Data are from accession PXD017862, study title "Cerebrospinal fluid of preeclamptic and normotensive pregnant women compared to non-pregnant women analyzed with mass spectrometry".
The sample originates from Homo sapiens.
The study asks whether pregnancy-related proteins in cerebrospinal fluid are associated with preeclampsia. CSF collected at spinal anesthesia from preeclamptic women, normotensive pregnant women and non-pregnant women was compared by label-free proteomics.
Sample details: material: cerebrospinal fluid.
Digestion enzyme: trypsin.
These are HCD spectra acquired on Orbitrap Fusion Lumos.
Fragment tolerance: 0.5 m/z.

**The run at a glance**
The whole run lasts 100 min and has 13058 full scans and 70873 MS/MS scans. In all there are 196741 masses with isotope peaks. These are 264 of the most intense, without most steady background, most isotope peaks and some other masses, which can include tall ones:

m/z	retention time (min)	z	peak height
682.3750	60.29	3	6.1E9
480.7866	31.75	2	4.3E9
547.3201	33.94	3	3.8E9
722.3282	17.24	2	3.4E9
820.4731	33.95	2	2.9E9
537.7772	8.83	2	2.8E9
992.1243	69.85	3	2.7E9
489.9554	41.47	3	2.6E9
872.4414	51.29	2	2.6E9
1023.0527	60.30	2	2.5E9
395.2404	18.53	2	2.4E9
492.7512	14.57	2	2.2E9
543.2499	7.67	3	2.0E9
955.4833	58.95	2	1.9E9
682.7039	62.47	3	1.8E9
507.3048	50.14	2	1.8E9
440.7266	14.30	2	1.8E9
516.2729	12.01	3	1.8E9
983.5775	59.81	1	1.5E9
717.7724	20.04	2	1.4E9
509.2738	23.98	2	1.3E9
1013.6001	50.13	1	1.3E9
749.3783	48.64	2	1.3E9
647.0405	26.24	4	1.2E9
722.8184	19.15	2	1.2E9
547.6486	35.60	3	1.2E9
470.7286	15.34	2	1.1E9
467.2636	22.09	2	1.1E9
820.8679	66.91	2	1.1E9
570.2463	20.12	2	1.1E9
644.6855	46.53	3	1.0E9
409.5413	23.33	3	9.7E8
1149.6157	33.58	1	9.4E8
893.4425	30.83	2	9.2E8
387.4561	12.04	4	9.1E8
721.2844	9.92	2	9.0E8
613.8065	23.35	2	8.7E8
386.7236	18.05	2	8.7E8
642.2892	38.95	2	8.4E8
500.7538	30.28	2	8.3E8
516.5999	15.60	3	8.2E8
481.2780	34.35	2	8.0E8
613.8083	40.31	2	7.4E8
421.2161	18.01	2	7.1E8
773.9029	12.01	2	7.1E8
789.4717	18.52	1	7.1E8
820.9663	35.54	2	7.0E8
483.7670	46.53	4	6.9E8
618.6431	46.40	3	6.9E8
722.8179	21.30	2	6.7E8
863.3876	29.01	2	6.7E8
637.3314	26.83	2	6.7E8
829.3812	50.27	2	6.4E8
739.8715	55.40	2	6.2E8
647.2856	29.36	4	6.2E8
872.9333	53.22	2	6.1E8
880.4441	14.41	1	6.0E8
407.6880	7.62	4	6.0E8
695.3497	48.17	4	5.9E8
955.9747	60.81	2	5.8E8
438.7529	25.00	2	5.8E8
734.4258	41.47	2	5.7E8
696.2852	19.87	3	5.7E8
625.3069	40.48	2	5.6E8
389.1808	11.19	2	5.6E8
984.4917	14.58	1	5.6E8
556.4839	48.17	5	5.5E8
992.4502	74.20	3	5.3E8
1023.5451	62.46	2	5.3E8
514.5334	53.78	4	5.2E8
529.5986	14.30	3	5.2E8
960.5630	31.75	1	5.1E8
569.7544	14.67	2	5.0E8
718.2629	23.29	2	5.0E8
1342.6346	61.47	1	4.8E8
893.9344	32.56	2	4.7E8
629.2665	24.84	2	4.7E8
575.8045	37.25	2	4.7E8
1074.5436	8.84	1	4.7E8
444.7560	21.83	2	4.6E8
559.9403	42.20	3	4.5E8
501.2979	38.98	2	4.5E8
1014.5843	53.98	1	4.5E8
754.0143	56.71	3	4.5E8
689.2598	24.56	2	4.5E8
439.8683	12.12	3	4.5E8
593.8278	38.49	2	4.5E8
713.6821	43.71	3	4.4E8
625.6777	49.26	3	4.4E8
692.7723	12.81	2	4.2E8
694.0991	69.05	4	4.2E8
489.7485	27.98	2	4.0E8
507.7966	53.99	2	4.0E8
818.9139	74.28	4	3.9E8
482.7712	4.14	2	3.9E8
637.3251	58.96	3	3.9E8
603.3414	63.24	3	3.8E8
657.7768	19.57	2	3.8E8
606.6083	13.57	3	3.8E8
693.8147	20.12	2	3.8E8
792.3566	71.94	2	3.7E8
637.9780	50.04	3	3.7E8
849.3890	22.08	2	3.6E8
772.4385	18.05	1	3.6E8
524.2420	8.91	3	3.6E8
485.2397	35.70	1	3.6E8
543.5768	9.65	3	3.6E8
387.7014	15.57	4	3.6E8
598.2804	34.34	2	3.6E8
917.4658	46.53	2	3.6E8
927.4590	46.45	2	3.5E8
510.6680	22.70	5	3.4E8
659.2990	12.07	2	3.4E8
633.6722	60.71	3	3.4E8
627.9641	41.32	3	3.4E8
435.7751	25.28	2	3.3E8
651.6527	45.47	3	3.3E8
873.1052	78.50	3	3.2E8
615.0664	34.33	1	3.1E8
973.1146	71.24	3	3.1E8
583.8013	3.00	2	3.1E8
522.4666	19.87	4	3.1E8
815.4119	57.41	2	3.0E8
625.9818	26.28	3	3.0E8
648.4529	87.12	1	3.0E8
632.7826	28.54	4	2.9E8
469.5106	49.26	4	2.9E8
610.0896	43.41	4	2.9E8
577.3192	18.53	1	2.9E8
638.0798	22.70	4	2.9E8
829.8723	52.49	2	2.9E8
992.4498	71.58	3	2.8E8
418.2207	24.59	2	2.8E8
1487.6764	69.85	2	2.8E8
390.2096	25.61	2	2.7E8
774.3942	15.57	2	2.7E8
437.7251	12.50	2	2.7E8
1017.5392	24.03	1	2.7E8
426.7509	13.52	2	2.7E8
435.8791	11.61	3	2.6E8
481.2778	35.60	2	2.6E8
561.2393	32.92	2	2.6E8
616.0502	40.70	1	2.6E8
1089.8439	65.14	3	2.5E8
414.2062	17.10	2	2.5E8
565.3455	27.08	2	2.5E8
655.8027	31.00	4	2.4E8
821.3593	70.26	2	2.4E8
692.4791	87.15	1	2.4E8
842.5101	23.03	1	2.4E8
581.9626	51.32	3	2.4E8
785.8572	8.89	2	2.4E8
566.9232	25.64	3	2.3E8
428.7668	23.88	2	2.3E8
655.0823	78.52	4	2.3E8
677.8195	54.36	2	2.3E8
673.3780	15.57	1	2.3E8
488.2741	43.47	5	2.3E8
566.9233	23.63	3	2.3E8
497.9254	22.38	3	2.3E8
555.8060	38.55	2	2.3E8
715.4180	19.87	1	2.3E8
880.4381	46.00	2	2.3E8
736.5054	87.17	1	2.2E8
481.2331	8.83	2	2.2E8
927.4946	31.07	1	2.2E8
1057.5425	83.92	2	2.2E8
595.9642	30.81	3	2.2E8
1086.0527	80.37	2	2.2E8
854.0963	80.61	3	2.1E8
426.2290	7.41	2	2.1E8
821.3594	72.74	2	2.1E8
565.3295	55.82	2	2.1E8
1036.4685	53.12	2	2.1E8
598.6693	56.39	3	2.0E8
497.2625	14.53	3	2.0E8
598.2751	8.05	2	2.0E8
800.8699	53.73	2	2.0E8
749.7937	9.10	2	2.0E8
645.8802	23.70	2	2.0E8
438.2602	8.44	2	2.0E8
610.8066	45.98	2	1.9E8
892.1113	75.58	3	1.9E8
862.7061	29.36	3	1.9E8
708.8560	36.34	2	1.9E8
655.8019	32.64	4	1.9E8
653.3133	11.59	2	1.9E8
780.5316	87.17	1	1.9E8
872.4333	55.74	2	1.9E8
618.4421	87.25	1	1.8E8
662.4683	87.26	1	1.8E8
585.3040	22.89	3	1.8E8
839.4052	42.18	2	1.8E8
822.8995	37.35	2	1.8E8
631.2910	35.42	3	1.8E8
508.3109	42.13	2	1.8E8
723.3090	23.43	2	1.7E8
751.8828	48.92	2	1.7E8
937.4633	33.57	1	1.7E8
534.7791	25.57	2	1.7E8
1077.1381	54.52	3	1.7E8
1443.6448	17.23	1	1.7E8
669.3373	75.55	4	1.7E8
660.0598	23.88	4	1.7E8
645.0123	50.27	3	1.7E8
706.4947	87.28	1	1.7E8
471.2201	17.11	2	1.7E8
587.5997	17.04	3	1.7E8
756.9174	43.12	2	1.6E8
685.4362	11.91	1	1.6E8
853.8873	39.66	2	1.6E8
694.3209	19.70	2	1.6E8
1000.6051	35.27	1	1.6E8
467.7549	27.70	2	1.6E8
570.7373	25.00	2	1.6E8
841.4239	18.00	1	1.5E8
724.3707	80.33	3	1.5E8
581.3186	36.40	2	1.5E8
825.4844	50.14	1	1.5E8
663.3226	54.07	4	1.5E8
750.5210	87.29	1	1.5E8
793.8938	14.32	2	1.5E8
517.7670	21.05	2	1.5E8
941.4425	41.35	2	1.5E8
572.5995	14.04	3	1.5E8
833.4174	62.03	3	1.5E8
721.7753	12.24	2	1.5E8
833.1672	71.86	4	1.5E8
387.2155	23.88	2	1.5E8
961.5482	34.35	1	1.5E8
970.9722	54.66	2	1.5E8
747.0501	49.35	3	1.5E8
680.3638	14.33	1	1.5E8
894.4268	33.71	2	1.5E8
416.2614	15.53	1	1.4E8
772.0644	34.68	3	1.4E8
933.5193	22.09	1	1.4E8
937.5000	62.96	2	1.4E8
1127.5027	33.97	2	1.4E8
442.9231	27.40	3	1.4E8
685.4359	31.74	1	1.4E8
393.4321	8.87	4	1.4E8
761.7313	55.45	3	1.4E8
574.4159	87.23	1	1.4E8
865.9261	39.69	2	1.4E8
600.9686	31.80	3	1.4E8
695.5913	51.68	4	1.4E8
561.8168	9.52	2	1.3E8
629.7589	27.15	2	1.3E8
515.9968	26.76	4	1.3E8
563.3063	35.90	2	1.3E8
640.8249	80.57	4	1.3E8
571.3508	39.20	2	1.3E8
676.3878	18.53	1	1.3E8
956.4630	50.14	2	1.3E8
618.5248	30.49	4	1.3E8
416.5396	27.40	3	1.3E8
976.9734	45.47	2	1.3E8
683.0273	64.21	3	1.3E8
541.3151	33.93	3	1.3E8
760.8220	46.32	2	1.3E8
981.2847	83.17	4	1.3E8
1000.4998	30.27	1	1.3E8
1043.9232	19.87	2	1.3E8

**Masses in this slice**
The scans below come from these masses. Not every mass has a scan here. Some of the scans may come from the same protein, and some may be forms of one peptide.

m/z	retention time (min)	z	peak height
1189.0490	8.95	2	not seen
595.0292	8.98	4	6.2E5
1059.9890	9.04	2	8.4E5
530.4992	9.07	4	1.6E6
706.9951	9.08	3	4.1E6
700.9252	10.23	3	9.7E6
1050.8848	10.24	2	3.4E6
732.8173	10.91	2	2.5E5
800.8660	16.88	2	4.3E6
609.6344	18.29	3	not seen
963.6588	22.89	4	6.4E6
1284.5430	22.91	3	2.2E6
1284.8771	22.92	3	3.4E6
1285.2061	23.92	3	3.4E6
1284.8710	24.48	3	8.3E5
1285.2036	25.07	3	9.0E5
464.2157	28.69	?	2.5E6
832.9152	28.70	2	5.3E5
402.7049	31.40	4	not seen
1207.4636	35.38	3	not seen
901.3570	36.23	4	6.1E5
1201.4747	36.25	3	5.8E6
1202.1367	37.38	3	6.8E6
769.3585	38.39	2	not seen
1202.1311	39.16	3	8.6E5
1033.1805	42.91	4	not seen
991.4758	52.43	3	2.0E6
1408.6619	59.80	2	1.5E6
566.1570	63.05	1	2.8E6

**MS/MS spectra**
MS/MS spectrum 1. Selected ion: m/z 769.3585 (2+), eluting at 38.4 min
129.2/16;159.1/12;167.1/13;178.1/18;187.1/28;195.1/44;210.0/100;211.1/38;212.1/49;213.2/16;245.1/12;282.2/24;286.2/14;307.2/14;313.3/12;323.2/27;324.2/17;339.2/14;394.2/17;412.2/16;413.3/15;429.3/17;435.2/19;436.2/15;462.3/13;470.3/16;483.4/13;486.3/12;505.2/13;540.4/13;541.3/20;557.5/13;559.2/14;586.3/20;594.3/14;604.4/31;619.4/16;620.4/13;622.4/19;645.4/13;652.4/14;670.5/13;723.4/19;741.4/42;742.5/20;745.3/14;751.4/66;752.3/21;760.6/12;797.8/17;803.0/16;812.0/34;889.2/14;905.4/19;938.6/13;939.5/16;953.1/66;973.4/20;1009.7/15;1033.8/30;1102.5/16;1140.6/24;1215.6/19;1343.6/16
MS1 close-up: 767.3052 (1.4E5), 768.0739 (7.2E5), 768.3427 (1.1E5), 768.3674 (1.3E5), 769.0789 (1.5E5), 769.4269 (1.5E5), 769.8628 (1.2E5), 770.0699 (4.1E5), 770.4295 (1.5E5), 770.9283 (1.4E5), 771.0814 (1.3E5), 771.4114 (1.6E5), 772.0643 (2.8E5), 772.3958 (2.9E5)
Assignments: 129.2: y1-H2O, 167.1: a2, 195.1: b2, 307.2: y2, 323.2: b3, 435.2: y4, 436.2: b4, 745.3: y6, 760.6: precursor-H2O^2+, 939.5: b8-NH3, 973.4: y8, 1102.5: y9, 1215.6: y10, 1343.6: y11
Rank 1: GHQLQ[+0.9840]LDYFGAC[+57.0215]K - high
Protein: SPARC-like protein 1 (SPARCL1, Q14515)

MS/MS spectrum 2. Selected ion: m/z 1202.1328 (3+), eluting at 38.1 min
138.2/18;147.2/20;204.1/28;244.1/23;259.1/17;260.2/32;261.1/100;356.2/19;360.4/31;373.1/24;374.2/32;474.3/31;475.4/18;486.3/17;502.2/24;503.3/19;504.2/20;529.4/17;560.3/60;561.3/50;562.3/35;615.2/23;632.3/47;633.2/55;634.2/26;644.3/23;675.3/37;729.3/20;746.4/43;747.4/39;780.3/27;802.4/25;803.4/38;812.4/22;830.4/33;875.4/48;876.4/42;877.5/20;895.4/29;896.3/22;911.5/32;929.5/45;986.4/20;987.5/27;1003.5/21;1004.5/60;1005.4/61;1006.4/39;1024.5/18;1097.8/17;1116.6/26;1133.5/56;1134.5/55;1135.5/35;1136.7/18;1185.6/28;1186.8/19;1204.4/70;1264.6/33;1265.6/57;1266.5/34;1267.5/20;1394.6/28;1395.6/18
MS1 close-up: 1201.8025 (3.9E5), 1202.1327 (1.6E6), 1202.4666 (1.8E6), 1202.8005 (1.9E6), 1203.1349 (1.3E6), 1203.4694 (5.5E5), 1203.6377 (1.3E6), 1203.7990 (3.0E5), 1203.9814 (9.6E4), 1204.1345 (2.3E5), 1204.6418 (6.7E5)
Assignments: 147.2: y1, 244.1: y2-NH3, 260.2: b2, 261.1: y2, 360.4: y3, 474.3: y4, 504.2: b4, 561.3: y5, 615.2: y6-NH3 or b5-H2O, 632.3: y6, 633.2: b5, 634.2: b5 M+1, 729.3: y7-NH3, 746.4: y7, 780.3: b6, 875.4: y8, 895.4: b7, 986.4: y9-H2O, 987.5: y9-NH3, 1003.5: y18-H2O^2+, 1004.5: y9, 1133.5: y10, 1264.6: y11
Rank 1: MQEDEFDQ[+0.9840]GNQEQEDNSNAEMEEENASNVNK selected as M+1 - very low; MQEDEFDQ[+0.9840]GNQEQEDNSNAEMEEEN[+0.9840]ASNVNK - very low; MQEDEFDQGNQ[+0.9840]EQEDNSNAEMEEENASNVNK selected as M+1 - very low; MQEDEFDQGNQEQ[+0.9840]EDNSNAEMEEEN[+0.9840]ASNVNK - very low
Protein: SPARC-like protein 1 (SPARCL1, Q14515), if the peptide is right

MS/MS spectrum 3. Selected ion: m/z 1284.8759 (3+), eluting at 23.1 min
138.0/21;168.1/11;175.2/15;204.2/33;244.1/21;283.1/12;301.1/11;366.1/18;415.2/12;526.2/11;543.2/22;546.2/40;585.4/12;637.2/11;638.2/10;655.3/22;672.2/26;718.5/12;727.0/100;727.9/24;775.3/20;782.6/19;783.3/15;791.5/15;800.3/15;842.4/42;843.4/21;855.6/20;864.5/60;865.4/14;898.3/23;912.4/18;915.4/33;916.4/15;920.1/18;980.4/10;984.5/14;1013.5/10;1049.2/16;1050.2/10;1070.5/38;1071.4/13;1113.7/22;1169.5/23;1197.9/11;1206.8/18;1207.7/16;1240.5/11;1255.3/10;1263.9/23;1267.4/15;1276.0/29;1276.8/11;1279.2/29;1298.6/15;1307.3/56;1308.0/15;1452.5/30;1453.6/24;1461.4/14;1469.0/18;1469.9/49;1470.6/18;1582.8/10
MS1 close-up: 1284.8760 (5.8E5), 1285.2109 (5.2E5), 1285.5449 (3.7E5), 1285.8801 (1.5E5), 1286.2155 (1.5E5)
Assignments: 175.2: y1, 244.1: b2, 283.1: b3-H2O, 301.1: b3, 415.2: b4, 526.2: b5-NH3, 543.2: b5, 546.2: y4, 585.4: y10^2+, 672.2: b6, 727.0: y13^2+, 775.3: y6, 791.5: y14^2+, 800.3: b7, 855.6: y15^2+, 898.3: b8-NH3, 912.4: y7, 915.4: b8, 916.4: b8 M+1, 920.1: y16^2+, 984.5: y17^2+, 1013.5: y8, 1049.2: y18^2+, 1070.5: y9, 1071.4: y9 M+1, 1113.7: y19^2+, 1169.5: y10, 1206.8: y21^2+, 1263.9: y22^2+, 1298.6: y11, 1307.3: y23^2+, 1452.5: y13, 1453.6: y13 M+1, 1469.0: y26^2+, 1470.6: b27^2+
Rank 1: DQGNQEQDPNISNGEEEEEKEPGEVGTHNDNQER selected as M+1 - medium; DQGNQEQDPNISN[+0.9840]GEEEEEKEPGEVGTHNDNQER - very low
Protein: SPARC-like protein 1 (SPARCL1, Q14515)

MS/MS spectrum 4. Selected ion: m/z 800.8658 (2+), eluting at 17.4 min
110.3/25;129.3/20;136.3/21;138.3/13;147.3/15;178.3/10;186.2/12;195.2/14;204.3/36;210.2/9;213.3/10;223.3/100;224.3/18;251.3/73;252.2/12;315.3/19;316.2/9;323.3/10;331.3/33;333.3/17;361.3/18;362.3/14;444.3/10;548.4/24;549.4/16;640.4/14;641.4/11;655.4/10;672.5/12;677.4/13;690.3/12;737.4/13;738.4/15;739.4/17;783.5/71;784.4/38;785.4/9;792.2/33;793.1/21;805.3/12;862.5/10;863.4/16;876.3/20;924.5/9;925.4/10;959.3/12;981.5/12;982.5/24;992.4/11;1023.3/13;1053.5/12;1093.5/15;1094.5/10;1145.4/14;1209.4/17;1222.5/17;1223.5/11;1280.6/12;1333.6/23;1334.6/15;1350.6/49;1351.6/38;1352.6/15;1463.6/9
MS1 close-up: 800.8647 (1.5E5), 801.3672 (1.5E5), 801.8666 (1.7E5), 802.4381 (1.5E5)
Assignments: 147.3: y1, 186.2: y2-H2O, 204.3: y2, 223.3: a2, 251.3: b2, 315.3: y3-H2O, 333.3: y3, 361.3: b3-H2O, 444.3: y4-NH3, 548.4: y5, 677.4: y6, 738.4: b6, 792.2: precursor-H2O^2+, 863.4: y7, 924.5: b7, 992.4: y8, 1053.5: b8, 1093.5: y9, 1094.5: y9 M+1, 1222.5: y10, 1223.5: y10 M+1, 1333.6: y11-NH3, 1334.6: y11-NH3 M+1, 1350.6: y11, 1351.6: y11 M+1, 1463.6: y12
Rank 1: HIQETEWQ[+0.9840]SQEGK - medium; HIQETEWQSQ[+0.9840]EGK - very low
The fragments leave the site open.
Protein: SPARC-like protein 1 (SPARCL1, Q14515)

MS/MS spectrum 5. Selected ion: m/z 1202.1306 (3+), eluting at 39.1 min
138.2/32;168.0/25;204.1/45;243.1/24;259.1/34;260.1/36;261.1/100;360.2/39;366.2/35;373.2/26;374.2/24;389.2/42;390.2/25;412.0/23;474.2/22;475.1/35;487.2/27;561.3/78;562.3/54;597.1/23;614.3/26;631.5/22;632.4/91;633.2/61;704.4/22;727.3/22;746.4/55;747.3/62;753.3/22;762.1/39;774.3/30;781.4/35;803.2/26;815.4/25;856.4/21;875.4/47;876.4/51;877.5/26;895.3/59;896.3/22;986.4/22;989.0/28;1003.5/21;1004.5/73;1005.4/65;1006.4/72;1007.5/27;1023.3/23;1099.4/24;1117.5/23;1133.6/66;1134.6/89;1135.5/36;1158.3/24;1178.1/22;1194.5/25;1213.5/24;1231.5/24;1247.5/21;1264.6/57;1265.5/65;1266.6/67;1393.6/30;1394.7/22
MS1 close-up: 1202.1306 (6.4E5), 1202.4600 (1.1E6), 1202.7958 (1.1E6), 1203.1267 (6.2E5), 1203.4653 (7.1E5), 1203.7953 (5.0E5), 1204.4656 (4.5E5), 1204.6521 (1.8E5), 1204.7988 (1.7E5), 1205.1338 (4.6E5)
Assignments: 243.1: b2-NH3 or y2-H2O, 260.1: b2, 261.1: y2, 360.2: y3, 389.2: b3, 474.2: y4, 487.2: b4-NH3, 561.3: y5, 614.3: y6-H2O, 632.4: y6, 746.4: y7, 875.4: y8, 895.3: b7, 896.3: b7 M+1, 986.4: y9-H2O, 1003.5: y18-H2O^2+, 1004.5: y9, 1023.3: b8, 1133.6: y10, 1194.5: b10, 1247.5: y11-NH3, 1264.6: y11, 1393.6: y12, 1394.7: y12 M+1
Rank 1: MQEDEFDQGNQ[+0.9840]EQ[+0.9840]EDNSNAEMEEENASNVNK - very low; MQEDEFDQGNQ[+0.9840]EQEDN[+0.9840]SNAEMEEENASNVNK - very low; MQEDEFDQGNQEQ[+0.9840]EDN[+0.9840]SNAEMEEENASNVNK - very low; MQEDEFDQGNQ[+0.9840]EQEDNSN[+0.9840]AEMEEENASNVNK - very low
The fragments leave the site open.
Protein: SPARC-like protein 1 (SPARCL1, Q14515), if the peptide is right

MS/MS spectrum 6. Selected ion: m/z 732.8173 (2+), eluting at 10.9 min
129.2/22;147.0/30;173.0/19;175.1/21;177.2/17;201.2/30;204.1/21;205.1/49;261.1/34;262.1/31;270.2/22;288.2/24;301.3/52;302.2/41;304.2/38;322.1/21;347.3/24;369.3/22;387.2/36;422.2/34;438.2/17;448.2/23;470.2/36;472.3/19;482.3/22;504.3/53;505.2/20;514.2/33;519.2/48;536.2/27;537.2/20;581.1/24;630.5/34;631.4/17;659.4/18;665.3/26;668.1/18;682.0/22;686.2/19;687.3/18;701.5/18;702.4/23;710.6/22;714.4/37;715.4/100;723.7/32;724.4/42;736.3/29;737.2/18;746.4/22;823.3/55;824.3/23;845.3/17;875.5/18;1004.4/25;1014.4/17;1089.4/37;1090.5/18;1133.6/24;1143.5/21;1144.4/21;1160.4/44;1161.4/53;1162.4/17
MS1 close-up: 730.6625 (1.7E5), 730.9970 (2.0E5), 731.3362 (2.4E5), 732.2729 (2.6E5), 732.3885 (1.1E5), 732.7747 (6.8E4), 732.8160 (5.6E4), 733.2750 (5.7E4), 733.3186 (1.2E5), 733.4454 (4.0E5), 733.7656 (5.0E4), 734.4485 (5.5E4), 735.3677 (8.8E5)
Assignments: 129.2: y1-H2O, 147.0: y1, 173.0: a2, 201.2: b2, 261.1: y2, 304.2: a3, 438.2: y8^2+, 723.7: precursor-H2O^2+, 746.4: y7, 875.5: y8, 1004.4: y9, 1133.6: y10
Rank 1: AEMEEENASNVNK - fairly high
Protein: SPARC-like protein 1 (SPARCL1, Q14515)

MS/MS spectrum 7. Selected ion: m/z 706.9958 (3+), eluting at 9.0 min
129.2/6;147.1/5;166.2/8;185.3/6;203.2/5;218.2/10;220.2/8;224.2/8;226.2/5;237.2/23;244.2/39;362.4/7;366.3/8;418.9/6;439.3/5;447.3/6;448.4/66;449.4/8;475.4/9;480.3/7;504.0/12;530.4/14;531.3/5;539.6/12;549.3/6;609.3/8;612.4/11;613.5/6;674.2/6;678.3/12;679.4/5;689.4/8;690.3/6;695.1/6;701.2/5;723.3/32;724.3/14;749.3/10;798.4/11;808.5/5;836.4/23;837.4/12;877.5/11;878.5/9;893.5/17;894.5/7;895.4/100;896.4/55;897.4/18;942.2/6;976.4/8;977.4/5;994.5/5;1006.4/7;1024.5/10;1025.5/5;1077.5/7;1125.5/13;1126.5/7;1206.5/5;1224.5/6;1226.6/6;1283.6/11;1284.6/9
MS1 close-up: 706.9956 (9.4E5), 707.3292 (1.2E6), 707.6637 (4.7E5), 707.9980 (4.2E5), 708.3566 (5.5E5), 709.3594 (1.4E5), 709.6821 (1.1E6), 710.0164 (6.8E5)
Assignments: 129.2: y1-H2O, 147.1: y1, 218.2: y2, 237.2: b2, 366.3: b3, 418.9: b7^2+, 447.3: b8^2+, 448.4: y8^2+, 475.4: y4, 480.3: b4, 539.6: b10-H2O^2+, 609.3: b5, 612.4: y5, 613.5: y5 M+1, 723.3: b6, 724.3: b6 M+1, 798.4: y7, 808.5: a7, 836.4: b7, 837.4: b7 M+1, 877.5: y16^2+ or y8-H2O, 893.5: b8, 894.5: b8 M+1, 895.4: y8, 896.4: y8 M+1, 942.2: y17^2+, 976.4: b9-H2O, 994.5: b9, 1024.5: y9, 1025.5: y9 M+1, 1077.5: b10-H2O, 1125.5: y10, 1126.5: y10 M+1, 1206.5: b11-H2O, 1224.5: b11, 1226.6: y11, 1283.6: y12, 1284.6: y12 M+1
Rank 1: VHENENIGTTEPGEHQEAK - high
Protein: SPARC-like protein 1 (SPARCL1, Q14515)

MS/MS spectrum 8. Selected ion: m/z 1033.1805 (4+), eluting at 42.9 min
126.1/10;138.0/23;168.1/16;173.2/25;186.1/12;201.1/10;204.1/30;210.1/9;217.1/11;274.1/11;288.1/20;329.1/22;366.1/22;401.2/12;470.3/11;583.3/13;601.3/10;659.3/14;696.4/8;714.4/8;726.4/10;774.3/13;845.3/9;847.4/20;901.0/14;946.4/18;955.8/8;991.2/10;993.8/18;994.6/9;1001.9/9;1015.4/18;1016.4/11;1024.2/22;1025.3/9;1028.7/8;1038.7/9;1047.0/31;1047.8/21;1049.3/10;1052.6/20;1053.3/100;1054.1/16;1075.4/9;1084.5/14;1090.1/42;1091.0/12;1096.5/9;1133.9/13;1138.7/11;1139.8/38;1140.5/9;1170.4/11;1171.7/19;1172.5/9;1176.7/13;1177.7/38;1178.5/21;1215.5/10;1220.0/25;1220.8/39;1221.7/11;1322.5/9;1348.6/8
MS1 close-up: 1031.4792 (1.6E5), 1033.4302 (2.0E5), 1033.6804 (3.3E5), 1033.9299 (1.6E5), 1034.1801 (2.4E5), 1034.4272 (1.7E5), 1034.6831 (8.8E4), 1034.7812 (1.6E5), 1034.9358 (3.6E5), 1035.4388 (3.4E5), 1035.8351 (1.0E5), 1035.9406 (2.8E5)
Assignments: 173.2: a2, 201.1: b2, 288.1: b3, 329.1: y3, 470.3: b5-H2O, 583.3: b6-H2O, 601.3: b6, 659.3: y7, 696.4: b7-H2O, 714.4: b7, 774.3: y8, 845.3: b8, 946.4: y10, 993.8: y20^2+, 1028.7: precursor-H2O^4+, 1052.6: y31^3+, 1172.5: b11, 1177.7: y23^2+, 1348.6: y14
Rank 1: TVSEALLMEPTDDGNTTPRNHGVDDDGDDDGDDGGTDGPR selected as M+1 - very low; TVSEALLMEPTDDGN[+0.9840]TTPRNHGVDDDGDDDGDDGGTDGPR - very low; TVSEALLMEPTDDGNTTPRN[+0.9840]HGVDDDGDDDGDDGGTDGPR - very low; TVSEALLMEPTDDGNTTPR[+0.9840]NHGVDDDGDDDGDDGGTDGPR - very low
Protein: SPARC-like protein 1 (SPARCL1, Q14515)

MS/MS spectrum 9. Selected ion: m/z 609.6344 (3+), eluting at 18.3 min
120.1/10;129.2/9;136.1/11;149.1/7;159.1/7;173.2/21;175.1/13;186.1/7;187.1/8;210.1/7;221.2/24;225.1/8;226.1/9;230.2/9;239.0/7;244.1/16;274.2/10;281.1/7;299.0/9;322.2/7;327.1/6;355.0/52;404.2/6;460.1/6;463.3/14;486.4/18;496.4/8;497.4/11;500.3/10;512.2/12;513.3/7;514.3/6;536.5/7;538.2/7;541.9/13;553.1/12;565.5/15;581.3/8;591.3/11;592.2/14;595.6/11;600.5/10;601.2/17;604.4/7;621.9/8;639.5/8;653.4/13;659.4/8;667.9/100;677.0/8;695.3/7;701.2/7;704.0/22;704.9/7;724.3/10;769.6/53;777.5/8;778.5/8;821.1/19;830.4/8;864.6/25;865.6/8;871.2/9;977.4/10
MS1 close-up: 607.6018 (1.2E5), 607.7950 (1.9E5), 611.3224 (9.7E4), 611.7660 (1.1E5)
Assignments: 120.1: immonium F, 159.1: a2, 175.1: y1, 187.1: b2, 274.2: b3, 404.2: y3, 500.3: y4-NH3, 604.4: y5, 653.4: y11^2+, 704.0: y12^2+, 724.3: b7, 777.5: y13^2+, 821.1: y14^2+, 864.6: y15^2+
Rank 1: VSSFTDSNQQESITKR - high
Protein: SPARC-like protein 1 (SPARCL1, Q14515)

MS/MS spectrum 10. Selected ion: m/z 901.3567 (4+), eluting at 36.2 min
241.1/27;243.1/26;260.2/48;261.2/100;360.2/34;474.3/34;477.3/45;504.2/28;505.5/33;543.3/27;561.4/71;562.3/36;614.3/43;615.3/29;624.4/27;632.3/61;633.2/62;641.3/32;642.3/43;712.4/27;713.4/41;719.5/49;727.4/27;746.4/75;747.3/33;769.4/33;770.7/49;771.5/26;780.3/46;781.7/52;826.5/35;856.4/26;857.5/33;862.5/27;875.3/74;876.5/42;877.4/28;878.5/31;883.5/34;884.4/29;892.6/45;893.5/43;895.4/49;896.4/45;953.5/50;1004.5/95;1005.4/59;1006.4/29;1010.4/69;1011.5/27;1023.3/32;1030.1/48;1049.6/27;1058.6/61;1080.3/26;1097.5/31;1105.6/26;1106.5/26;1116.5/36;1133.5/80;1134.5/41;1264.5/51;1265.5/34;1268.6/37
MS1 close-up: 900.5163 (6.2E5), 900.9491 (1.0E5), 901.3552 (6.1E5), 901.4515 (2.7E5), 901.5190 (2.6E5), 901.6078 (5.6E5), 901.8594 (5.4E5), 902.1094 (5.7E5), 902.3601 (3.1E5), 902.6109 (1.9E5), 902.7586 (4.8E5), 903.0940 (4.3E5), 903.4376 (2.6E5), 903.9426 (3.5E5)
Against scan 6, this peptide measures about 2137.78 Da heavier. Shared peaks include that scan's y2, y7, y8, y9 and y10.
Assignments: 243.1: b2-NH3 or y2-H2O, 260.2: b2, 261.2: y2, 360.2: y3, 474.3: y4, 504.2: b4, 543.3: y5-H2O, 561.4: y5, 632.3: y6, 633.2: b5, 746.4: y7, 747.3: y7 M+1, 780.3: b6, 875.3: y8, 876.5: y8 M+1, 895.4: b7, 1004.5: y9, 1005.4: y9 M+1, 1023.3: b8, 1080.3: b9, 1105.6: b19^2+, 1133.5: y10, 1134.5: y10 M+1, 1264.5: y11, 1265.5: y11 M+1
Rank 1: MQEDEFDQGNQEQEDNSNAEMEEENASNVNK - high
Protein: SPARC-like protein 1 (SPARCL1, Q14515)

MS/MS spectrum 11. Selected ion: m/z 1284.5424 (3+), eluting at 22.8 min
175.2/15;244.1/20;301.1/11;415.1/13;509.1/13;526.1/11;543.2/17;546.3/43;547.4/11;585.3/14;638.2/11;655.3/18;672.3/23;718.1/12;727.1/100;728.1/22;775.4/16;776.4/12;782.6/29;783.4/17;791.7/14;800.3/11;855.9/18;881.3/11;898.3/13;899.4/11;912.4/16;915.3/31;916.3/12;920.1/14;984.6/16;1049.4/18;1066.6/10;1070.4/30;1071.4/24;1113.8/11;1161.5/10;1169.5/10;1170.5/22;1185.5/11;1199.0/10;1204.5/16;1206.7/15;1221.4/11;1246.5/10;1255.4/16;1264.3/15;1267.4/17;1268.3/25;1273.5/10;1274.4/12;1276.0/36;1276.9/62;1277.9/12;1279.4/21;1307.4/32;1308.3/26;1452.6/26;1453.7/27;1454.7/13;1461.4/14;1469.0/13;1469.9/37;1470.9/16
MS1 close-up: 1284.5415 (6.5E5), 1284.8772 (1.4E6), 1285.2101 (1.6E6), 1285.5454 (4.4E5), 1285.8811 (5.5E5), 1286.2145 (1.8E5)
Assignments: 175.2: y1, 244.1: b2, 301.1: b3, 415.1: b4, 543.2: b5, 546.3: y4, 547.4: y4 M+1, 585.3: y10^2+, 655.3: b6-NH3, 672.3: b6, 727.1: y13^2+, 775.4: y6, 800.3: b7, 898.3: b8-NH3, 912.4: y7, 915.3: b8, 916.3: b8 M+1, 920.1: y16^2+, 984.6: y17^2+, 1049.4: y18^2+, 1070.4: y9, 1071.4: y9 M+1, 1113.8: y19^2+, 1169.5: y10, 1206.7: y21^2+, 1307.4: y23^2+, 1452.6: y13, 1453.7: y13 M+1
Rank 1: DQGNQEQDPNISNGEEEEEKEPGEVGTHNDNQER - high
Protein: SPARC-like protein 1 (SPARCL1, Q14515)

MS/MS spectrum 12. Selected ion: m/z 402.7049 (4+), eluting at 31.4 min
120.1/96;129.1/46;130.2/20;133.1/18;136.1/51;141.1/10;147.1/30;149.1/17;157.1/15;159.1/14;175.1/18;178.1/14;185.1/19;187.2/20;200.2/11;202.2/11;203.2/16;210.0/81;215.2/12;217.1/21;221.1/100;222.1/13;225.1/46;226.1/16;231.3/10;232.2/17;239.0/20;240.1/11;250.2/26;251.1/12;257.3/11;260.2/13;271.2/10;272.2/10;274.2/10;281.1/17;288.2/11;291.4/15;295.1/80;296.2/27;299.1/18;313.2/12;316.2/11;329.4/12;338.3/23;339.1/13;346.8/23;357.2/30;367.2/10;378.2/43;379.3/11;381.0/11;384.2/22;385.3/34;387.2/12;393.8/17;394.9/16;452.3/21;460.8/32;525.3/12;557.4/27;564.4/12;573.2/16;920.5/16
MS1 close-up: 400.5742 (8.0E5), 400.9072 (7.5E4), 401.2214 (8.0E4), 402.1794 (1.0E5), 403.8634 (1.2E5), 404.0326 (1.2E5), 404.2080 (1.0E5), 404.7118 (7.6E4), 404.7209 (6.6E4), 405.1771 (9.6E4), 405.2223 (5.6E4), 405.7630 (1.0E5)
Assignments: 120.1: immonium F, 129.1: y1-H2O, 136.1: immonium Y, 147.1: y1, 232.2: y2-H2O, 250.2: y2, 295.1: a3, 346.8: b6^2+, 378.2: y4, 379.3: y4 M+1, 460.8: b8^2+, 525.3: y5, 564.4: b5, 920.5: b8
Rank 1: KGHQLQLDYFGACK - high
Protein: SPARC-like protein 1 (SPARCL1, Q14515)

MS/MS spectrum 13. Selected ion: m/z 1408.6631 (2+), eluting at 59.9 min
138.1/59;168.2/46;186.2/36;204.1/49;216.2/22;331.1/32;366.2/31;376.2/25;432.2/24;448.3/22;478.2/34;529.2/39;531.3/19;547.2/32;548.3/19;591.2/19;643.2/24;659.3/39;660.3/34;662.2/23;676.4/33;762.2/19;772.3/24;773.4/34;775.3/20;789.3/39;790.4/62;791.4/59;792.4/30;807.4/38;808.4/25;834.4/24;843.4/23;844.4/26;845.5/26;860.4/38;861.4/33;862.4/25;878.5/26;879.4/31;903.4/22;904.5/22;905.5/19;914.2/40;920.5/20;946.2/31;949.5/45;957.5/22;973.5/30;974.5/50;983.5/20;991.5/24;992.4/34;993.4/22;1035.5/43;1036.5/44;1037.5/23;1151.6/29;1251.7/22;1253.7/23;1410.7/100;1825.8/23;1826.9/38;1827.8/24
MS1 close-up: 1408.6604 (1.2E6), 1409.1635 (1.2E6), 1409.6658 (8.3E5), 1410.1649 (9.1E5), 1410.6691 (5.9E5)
Assignments: 448.3: y4, 643.2: b6-NH3, 789.3: b7-H2O, 790.4: b7-NH3, 807.4: b7, 808.4: b7 M+1, 834.4: y7, 903.4: b8-NH3, 904.5: y17-H2O^2+, 920.5: b8, 973.5: b9-H2O, 974.5: b9-NH3, 991.5: b9, 1035.5: y9, 1251.7: y11, 1825.8: y17
Rank 1: LSENTDFLAPGVSSFTDSNQ[+0.9840]QESITK - low; LSENTDFLAPGVSSFTDSNQQ[+0.9840]ESITK - low
The fragments leave the site open.
Protein: SPARC-like protein 1 (SPARCL1, Q14515)

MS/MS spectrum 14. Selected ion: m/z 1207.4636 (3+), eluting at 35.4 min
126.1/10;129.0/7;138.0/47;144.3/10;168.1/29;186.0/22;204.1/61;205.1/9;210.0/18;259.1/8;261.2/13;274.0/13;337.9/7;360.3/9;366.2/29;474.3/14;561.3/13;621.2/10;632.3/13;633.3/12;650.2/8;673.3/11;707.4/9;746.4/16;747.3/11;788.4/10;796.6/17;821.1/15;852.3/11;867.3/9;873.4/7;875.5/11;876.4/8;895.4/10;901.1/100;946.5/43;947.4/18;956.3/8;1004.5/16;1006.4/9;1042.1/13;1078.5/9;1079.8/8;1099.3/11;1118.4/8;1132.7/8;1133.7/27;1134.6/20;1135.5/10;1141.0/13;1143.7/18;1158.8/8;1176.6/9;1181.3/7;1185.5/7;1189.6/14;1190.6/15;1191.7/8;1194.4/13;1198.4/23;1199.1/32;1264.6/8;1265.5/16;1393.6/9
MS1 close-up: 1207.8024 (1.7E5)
Assignments: 129.0: y1-H2O, 259.1: b2-H2O, 261.2: y2, 360.3: y3, 474.3: y4, 561.3: y5, 632.3: b5-H2O or y6, 650.2: b5, 746.4: y7, 875.5: y8, 876.4: y8 M+1, 895.4: b7-NH3, 1004.5: y9, 1141.0: y20^2+, 1194.4: b10-NH3, 1264.6: y11, 1393.6: y12
Rank 1: M[+15.9949]Q[+0.9840]EDEFDQGNQ[+0.9840]EQEDNSNAEMEEENASNVNK - very low; M[+15.9949]Q[+0.9840]EDEFDQ[+0.9840]GNQEQEDNSNAEMEEENASNVNK - very low; M[+15.9949]Q[+0.9840]EDEFDQGN[+0.9840]QEQEDNSNAEMEEENASNVNK - very low; M[+15.9949]QEDEFDQGN[+0.9840]QEQEDNSNAEMEEENASNVNK selected as M+1 - very low
Protein: SPARC-like protein 1 (SPARCL1, Q14515), if the peptide is right

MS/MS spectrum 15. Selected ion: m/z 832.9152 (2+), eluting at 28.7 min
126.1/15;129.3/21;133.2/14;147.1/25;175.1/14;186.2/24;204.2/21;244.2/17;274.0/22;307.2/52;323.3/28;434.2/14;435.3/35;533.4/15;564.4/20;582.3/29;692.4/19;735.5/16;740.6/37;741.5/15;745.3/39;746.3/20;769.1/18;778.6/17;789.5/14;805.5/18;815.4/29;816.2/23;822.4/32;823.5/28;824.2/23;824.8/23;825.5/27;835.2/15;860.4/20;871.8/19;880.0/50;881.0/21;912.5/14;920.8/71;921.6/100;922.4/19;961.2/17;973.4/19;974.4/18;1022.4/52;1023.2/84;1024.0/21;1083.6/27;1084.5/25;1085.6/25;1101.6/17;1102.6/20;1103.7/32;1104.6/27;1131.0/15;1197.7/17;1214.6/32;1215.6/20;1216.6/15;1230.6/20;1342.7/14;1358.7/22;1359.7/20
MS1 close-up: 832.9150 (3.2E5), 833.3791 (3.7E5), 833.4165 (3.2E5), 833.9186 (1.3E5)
Against scan 12, this peptide measures about 57.03 Da heavier. Shared peaks include that scan's b5 and y1. Shifted by that mass: that scan's y2 to 307.2, y4 to 435.3, y5 to 582.3.
Assignments: 147.1: y1, 186.2: b2, 307.2: y2, 323.3: b3, 434.2: b4-NH3, 435.3: y4, 564.4: b5, 582.3: y5, 692.4: b6, 740.6: y12^2+, 745.3: y6, 746.3: y6 M+1, 769.1: y13^2+, 805.5: b7, 824.2: precursor-H2O^2+, 860.4: y7, 973.4: y8, 1083.6: b9, 1101.6: y9, 1214.6: y10, 1215.6: y10 M+1, 1230.6: b10, 1342.7: y11, 1358.7: b12, 1359.7: b12 M+1
Rank 1: KGHQLQLDYFGAC[+57.0215]K - high
Protein: SPARC-like protein 1 (SPARCL1, Q14515)

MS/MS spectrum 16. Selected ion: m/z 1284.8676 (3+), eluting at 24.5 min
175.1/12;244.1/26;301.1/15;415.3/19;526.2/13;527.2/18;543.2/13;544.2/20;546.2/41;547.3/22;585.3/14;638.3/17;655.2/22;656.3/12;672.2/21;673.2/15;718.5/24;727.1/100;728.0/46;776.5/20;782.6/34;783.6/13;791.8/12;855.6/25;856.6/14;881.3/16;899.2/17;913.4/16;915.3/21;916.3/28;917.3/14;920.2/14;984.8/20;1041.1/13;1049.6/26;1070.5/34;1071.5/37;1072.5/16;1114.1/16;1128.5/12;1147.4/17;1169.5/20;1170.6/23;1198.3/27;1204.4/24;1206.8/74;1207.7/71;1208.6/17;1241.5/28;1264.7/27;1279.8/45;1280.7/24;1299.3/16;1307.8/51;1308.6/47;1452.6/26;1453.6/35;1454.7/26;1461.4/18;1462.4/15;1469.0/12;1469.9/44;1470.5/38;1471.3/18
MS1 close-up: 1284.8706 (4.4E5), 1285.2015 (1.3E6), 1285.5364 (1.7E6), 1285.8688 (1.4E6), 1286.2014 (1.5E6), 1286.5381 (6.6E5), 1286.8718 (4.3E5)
Assignments: 175.1: y1, 244.1: b2, 301.1: b3, 415.3: b4 or y3-H2O, 526.2: b5-NH3, 543.2: b5, 655.2: b6-NH3, 656.3: b6-NH3 M+1, 672.2: b6, 776.5: y6, 791.8: y14^2+, 913.4: y7, 915.3: b8, 984.8: y17^2+, 1049.6: y18^2+, 1071.5: y9, 1072.5: y9 M+1, 1114.1: y19^2+, 1169.5: y20-H2O^2+, 1170.6: y10, 1206.8: y21^2+, 1307.8: y23^2+, 1453.6: y13, 1454.7: y13 M+1, 1469.9: y26^2+, 1470.5: b27^2+
Rank 1: DQGNQEQDPNISNGEEEEEKEPGEVGTHNDNQ[+0.9840]ER - low; DQGNQEQDPNISNGEEEEEKEPGEVGTHN[+0.9840]DNQER - very low; DQGNQEQDPNISNGEEEEEKEPGEVGTHNDN[+0.9840]QER - very low
The fragments leave the site open.
Protein: SPARC-like protein 1 (SPARCL1, Q14515)

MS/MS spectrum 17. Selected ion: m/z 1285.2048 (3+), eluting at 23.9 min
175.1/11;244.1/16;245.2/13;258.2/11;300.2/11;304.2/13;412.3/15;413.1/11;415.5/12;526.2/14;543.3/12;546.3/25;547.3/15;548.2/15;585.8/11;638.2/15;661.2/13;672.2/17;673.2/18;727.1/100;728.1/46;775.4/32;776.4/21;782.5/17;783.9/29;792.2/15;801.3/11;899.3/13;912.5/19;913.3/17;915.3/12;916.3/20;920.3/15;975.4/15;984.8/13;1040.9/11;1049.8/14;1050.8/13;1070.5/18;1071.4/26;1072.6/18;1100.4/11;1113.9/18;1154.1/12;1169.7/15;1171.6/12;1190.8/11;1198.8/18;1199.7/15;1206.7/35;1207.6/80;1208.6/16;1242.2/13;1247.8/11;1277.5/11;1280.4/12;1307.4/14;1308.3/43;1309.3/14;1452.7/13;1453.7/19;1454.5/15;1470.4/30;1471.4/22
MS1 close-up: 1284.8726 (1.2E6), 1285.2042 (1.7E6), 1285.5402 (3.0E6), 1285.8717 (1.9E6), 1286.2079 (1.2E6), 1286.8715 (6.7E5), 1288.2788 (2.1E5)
Assignments: 175.1: y1, 244.1: b2, 304.2: y2, 526.2: b5-NH3, 543.3: b5, 546.3: y4, 585.8: y10^2+, 661.2: y5, 672.2: b6, 915.3: b8, 984.8: y17^2+, 1049.8: y18^2+, 1071.4: y9, 1072.6: y9 M+1, 1113.9: y19^2+, 1206.7: y21^2+, 1277.5: b23^2+, 1307.4: y23^2+, 1453.7: y13, 1454.5: y13 M+1
Rank 1: DQGNQEQDPNISNGEEEEEKEPGEVGTHN[+0.9840]DNQER selected as M+1 - medium; DQGNQEQ[+0.9840]DPNISNGEEEEEKEPGEVGTHN[+0.9840]DNQER - very low
Protein: SPARC-like protein 1 (SPARCL1, Q14515), if the peptide is right

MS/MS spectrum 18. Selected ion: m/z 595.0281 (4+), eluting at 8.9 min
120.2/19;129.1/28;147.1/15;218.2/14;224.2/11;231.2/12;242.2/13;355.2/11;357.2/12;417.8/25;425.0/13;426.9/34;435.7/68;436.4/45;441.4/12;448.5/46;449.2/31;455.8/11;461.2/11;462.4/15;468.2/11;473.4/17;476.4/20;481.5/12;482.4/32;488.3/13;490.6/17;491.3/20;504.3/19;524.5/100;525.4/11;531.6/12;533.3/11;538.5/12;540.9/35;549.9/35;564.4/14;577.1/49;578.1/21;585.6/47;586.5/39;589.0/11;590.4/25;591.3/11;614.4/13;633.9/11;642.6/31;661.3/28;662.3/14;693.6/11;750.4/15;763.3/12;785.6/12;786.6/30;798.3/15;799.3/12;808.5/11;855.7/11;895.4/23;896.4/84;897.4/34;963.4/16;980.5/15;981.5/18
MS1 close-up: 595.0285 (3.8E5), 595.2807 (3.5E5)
Assignments: 129.1: y1-H2O, 147.1: y1, 218.2: y2, 357.2: b3, 476.4: y4, 585.6: y16^3+, 614.4: y11^2+, 642.6: y12^2+, 750.4: y20^3+, 896.4: y8, 897.4: y8 M+1, 963.4: b8-NH3, 980.5: b8
Rank 1: EKVHENENIGTTEPGEHQ[+0.9840]EAK - medium; EKVHENEN[+0.9840]IGTTEPGEHQEAK - very low; EKVHEN[+0.9840]ENIGTTEPGEHQEAK - very low
The fragments leave the site open.
Protein: SPARC-like protein 1 (SPARCL1, Q14515)

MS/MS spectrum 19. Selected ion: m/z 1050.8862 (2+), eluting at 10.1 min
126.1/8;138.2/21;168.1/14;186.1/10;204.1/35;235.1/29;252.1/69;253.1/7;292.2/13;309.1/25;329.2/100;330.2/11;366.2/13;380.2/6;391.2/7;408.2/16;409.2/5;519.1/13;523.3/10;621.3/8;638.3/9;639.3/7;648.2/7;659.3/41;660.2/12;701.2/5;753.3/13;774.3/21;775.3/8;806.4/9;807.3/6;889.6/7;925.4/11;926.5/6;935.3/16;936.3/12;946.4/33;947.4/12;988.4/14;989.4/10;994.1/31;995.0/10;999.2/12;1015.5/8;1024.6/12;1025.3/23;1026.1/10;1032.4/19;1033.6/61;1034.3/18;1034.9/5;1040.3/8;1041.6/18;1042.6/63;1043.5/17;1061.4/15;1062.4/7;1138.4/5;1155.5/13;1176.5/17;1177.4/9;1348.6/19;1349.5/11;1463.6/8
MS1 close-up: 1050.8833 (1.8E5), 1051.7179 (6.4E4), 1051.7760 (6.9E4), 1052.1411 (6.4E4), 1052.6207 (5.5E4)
Assignments: 235.1: b2-NH3, 252.1: b2, 292.2: b3-NH3, 309.1: b3, 329.2: y3, 380.2: a4, 391.2: b4-NH3, 408.2: b4, 409.2: b4 M+1, 523.3: b5, 621.3: b6-NH3, 638.3: b6, 659.3: y7, 660.2: y7 M+1, 753.3: b7, 774.3: y8, 775.3: y8 M+1, 925.4: b9, 926.5: b9 M+1, 946.4: y10, 947.4: y10 M+1, 994.1: y20^2+, 1040.3: b10, 1061.4: y11, 1062.4: y11 M+1, 1138.4: b11-NH3, 1155.5: b11, 1176.5: y12, 1177.4: y12 M+1, 1348.6: y14, 1349.5: y14 M+1, 1463.6: y15
Rank 1: NHGVDDDGDDDGDDGGTDGPR - high
Protein: SPARC-like protein 1 (SPARCL1, Q14515)

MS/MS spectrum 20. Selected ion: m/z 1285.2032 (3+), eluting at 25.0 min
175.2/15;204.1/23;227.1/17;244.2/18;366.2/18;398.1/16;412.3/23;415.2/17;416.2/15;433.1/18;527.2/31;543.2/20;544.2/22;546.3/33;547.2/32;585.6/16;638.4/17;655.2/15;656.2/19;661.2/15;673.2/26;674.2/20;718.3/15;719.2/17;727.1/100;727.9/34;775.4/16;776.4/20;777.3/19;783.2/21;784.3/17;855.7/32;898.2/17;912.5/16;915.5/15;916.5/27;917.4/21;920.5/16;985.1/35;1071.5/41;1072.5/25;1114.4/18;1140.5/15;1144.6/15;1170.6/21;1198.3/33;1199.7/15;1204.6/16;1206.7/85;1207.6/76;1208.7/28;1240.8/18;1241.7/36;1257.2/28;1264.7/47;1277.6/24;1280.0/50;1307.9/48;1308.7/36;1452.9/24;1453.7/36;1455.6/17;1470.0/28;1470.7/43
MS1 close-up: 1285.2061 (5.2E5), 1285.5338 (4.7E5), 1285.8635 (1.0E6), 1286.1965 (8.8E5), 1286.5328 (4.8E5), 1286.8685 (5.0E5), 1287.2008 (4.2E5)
Assignments: 175.2: y1, 227.1: b2-NH3, 244.2: b2, 398.1: b4-NH3, 415.2: b4, 527.2: b5-NH3, 544.2: b5, 546.3: y4, 655.2: b6-H2O, 656.2: b6-NH3, 661.2: y5, 673.2: b6, 776.4: y6, 916.5: b8, 920.5: y16^2+, 985.1: y17^2+, 1071.5: y9, 1114.4: y19^2+, 1170.6: y10, 1204.6: y32^3+, 1307.9: y23^2+, 1453.7: y13, 1470.0: y26^2+, 1470.7: a14 or b27^2+
Rank 1: DQGNQ[+0.9840]EQDPNISNGEEEEEKEPGEVGTHN[+0.9840]DNQER - very low; DQGN[+0.9840]QEQDPNISNGEEEEEKEPGEVGTHN[+0.9840]DNQER - very low; DQGNQ[+0.9840]EQDPNISNGEEEEEKEPGEVGTHNDNQ[+0.9840]ER - very low; DQGN[+0.9840]QEQDPNISNGEEEEEKEPGEVGTHNDNQ[+0.9840]ER - very low
The fragments leave the site open.
Protein: SPARC-like protein 1 (SPARCL1, Q14515), if the peptide is right

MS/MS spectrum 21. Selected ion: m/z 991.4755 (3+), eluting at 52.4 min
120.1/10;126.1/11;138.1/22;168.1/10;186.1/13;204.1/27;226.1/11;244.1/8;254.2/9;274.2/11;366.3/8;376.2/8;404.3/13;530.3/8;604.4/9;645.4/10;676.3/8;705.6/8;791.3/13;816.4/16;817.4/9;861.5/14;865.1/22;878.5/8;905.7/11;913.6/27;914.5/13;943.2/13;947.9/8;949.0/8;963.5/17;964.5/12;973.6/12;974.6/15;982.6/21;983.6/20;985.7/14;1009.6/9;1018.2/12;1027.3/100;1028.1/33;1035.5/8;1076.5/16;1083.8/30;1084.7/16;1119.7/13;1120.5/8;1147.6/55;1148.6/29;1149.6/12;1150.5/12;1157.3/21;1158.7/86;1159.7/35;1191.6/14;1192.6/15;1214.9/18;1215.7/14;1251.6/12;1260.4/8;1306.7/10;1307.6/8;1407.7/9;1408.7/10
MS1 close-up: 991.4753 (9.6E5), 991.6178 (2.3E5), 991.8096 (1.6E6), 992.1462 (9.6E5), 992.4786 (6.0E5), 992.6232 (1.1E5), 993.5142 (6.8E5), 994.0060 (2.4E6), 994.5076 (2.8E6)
Assignments: 120.1: immonium F, 404.3: y3, 604.4: y5, 861.5: y7, 865.1: y15^2+, 943.2: y17^2+, 963.5: a9, 973.6: b9-H2O or y8-NH3, 985.7: precursor-H2O^3+, 1018.2: y19-H2O^2+, 1027.3: y19^2+, 1083.8: y20^2+, 1157.3: y21^2+, 1191.6: y10, 1214.9: y22^2+, 1306.7: y11, 1307.6: y11 M+1, 1407.7: y12, 1408.7: y12 M+1
Rank 1: LSENTDFLAPGVSSFTDSNQ[+0.9840]QESITKR - medium; LSENTDFLAPGVSSFTDSN[+0.9840]QQESITKR - very low; LSENTDFLAPGVSSFTDSNQQ[+0.9840]ESITKR - very low
The fragments leave the site open.
Protein: SPARC-like protein 1 (SPARCL1, Q14515)

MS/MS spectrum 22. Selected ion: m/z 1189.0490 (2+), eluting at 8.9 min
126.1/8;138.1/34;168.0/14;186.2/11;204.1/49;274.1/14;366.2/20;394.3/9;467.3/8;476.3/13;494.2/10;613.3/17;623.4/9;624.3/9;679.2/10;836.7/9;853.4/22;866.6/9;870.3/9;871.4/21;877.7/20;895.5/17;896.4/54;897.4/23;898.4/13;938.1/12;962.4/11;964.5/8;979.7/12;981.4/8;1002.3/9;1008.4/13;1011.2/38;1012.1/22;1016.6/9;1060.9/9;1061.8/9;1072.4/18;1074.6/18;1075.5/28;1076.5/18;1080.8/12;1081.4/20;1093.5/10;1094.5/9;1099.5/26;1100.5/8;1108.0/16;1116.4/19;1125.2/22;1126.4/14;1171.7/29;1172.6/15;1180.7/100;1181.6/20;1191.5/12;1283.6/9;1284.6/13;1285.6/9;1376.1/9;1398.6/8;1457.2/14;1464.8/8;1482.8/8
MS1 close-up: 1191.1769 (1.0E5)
Assignments: 476.3: y4 or b4-H2O, 494.2: b4, 613.3: y5, 623.4: b5, 866.6: b7, 896.4: y8, 897.4: y8 M+1, 962.4: b8-H2O, 1008.4: y9-NH3, 1011.2: y18^2+, 1075.5: b9-H2O, 1093.5: b9, 1284.6: y12, 1285.6: y12 M+1, 1464.8: b13-NH3
Rank 1: EKVHENENIGTTEPGEHQ[+0.9840]EAK - fairly high
Protein: SPARC-like protein 1 (SPARCL1, Q14515)

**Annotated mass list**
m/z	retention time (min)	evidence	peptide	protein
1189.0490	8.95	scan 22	EKVHENENIGTTEPGEHQ[+0.9840]EAK	SPARCL1
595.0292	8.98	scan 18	EKVHENENIGTTEPGEHQ[+0.9840]EAK (site uncertain)	SPARCL1
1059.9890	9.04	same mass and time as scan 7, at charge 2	VHENENIGTTEPGEHQEAK	SPARCL1
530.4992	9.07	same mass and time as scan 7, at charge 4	VHENENIGTTEPGEHQEAK	SPARCL1
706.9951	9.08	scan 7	VHENENIGTTEPGEHQEAK	SPARCL1
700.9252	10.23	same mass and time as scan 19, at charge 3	NHGVDDDGDDDGDDGGTDGPR	SPARCL1
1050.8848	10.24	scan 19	NHGVDDDGDDDGDDGGTDGPR	SPARCL1
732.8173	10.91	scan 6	AEMEEENASNVNK	SPARCL1
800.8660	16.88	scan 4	HIQETEWQ[+0.9840]SQEGK (site uncertain)	SPARCL1
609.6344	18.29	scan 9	VSSFTDSNQQESITKR	SPARCL1
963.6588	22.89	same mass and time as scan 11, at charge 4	DQGNQEQDPNISNGEEEEEKEPGEVGTHNDNQER	SPARCL1
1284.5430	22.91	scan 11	DQGNQEQDPNISNGEEEEEKEPGEVGTHNDNQER	SPARCL1
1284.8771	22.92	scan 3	DQGNQEQDPNISNGEEEEEKEPGEVGTHNDNQER selected as M+1 (modification uncertain)	SPARCL1
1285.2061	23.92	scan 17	DQGNQEQDPNISNGEEEEEKEPGEVGTHN[+0.9840]DNQER selected as M+1 (uncertain)	SPARCL1, if the peptide is right
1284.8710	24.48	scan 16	DQGNQEQDPNISNGEEEEEKEPGEVGTHNDNQ[+0.9840]ER (site uncertain)	SPARCL1
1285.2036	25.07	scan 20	DQGNQ[+0.9840]EQDPNISNGEEEEEKEPGEVGTHN[+0.9840]DNQER (only a guess)	SPARCL1, if the peptide is right
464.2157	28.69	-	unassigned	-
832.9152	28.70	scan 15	KGHQLQLDYFGAC[+57.0215]K	SPARCL1
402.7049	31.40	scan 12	KGHQLQLDYFGACK	SPARCL1
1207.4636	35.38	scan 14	M[+15.9949]Q[+0.9840]EDEFDQGNQ[+0.9840]EQEDNSNAEMEEENASNVNK (only a guess)	SPARCL1, if the peptide is right
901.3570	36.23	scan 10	MQEDEFDQGNQEQEDNSNAEMEEENASNVNK	SPARCL1
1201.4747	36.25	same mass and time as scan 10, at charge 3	MQEDEFDQGNQEQEDNSNAEMEEENASNVNK	SPARCL1
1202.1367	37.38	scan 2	MQEDEFDQ[+0.9840]GNQEQEDNSNAEMEEENASNVNK selected as M+1 (only a guess)	SPARCL1, if the peptide is right
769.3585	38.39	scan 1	GHQLQ[+0.9840]LDYFGAC[+57.0215]K	SPARCL1
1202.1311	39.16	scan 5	MQEDEFDQGNQ[+0.9840]EQ[+0.9840]EDNSNAEMEEENASNVNK (only a guess)	SPARCL1, if the peptide is right
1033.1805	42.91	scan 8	TVSEALLMEPTDDGNTTPRNHGVDDDGDDDGDDGGTDGPR selected as M+1 (modification uncertain)	SPARCL1
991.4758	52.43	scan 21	LSENTDFLAPGVSSFTDSNQ[+0.9840]QESITKR (site uncertain)	SPARCL1
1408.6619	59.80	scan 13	LSENTDFLAPGVSSFTDSNQ[+0.9840]QESITK (site uncertain)	SPARCL1
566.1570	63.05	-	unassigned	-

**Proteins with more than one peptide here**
- Scans 1, 3, 4, 6, 7, 8, 9, 10, 11, 12, 13, 15, 16, 18, 19, 21 and 22: 13 peptides of SPARC-like protein 1 (SPARCL1, Q14515). These scans cover residues 134-160, 187-220, 256-299, 315-354, 388-408 and 497-510 of its 664 residues. Scans 2, 5, 14, 17 and 20 may belong here too.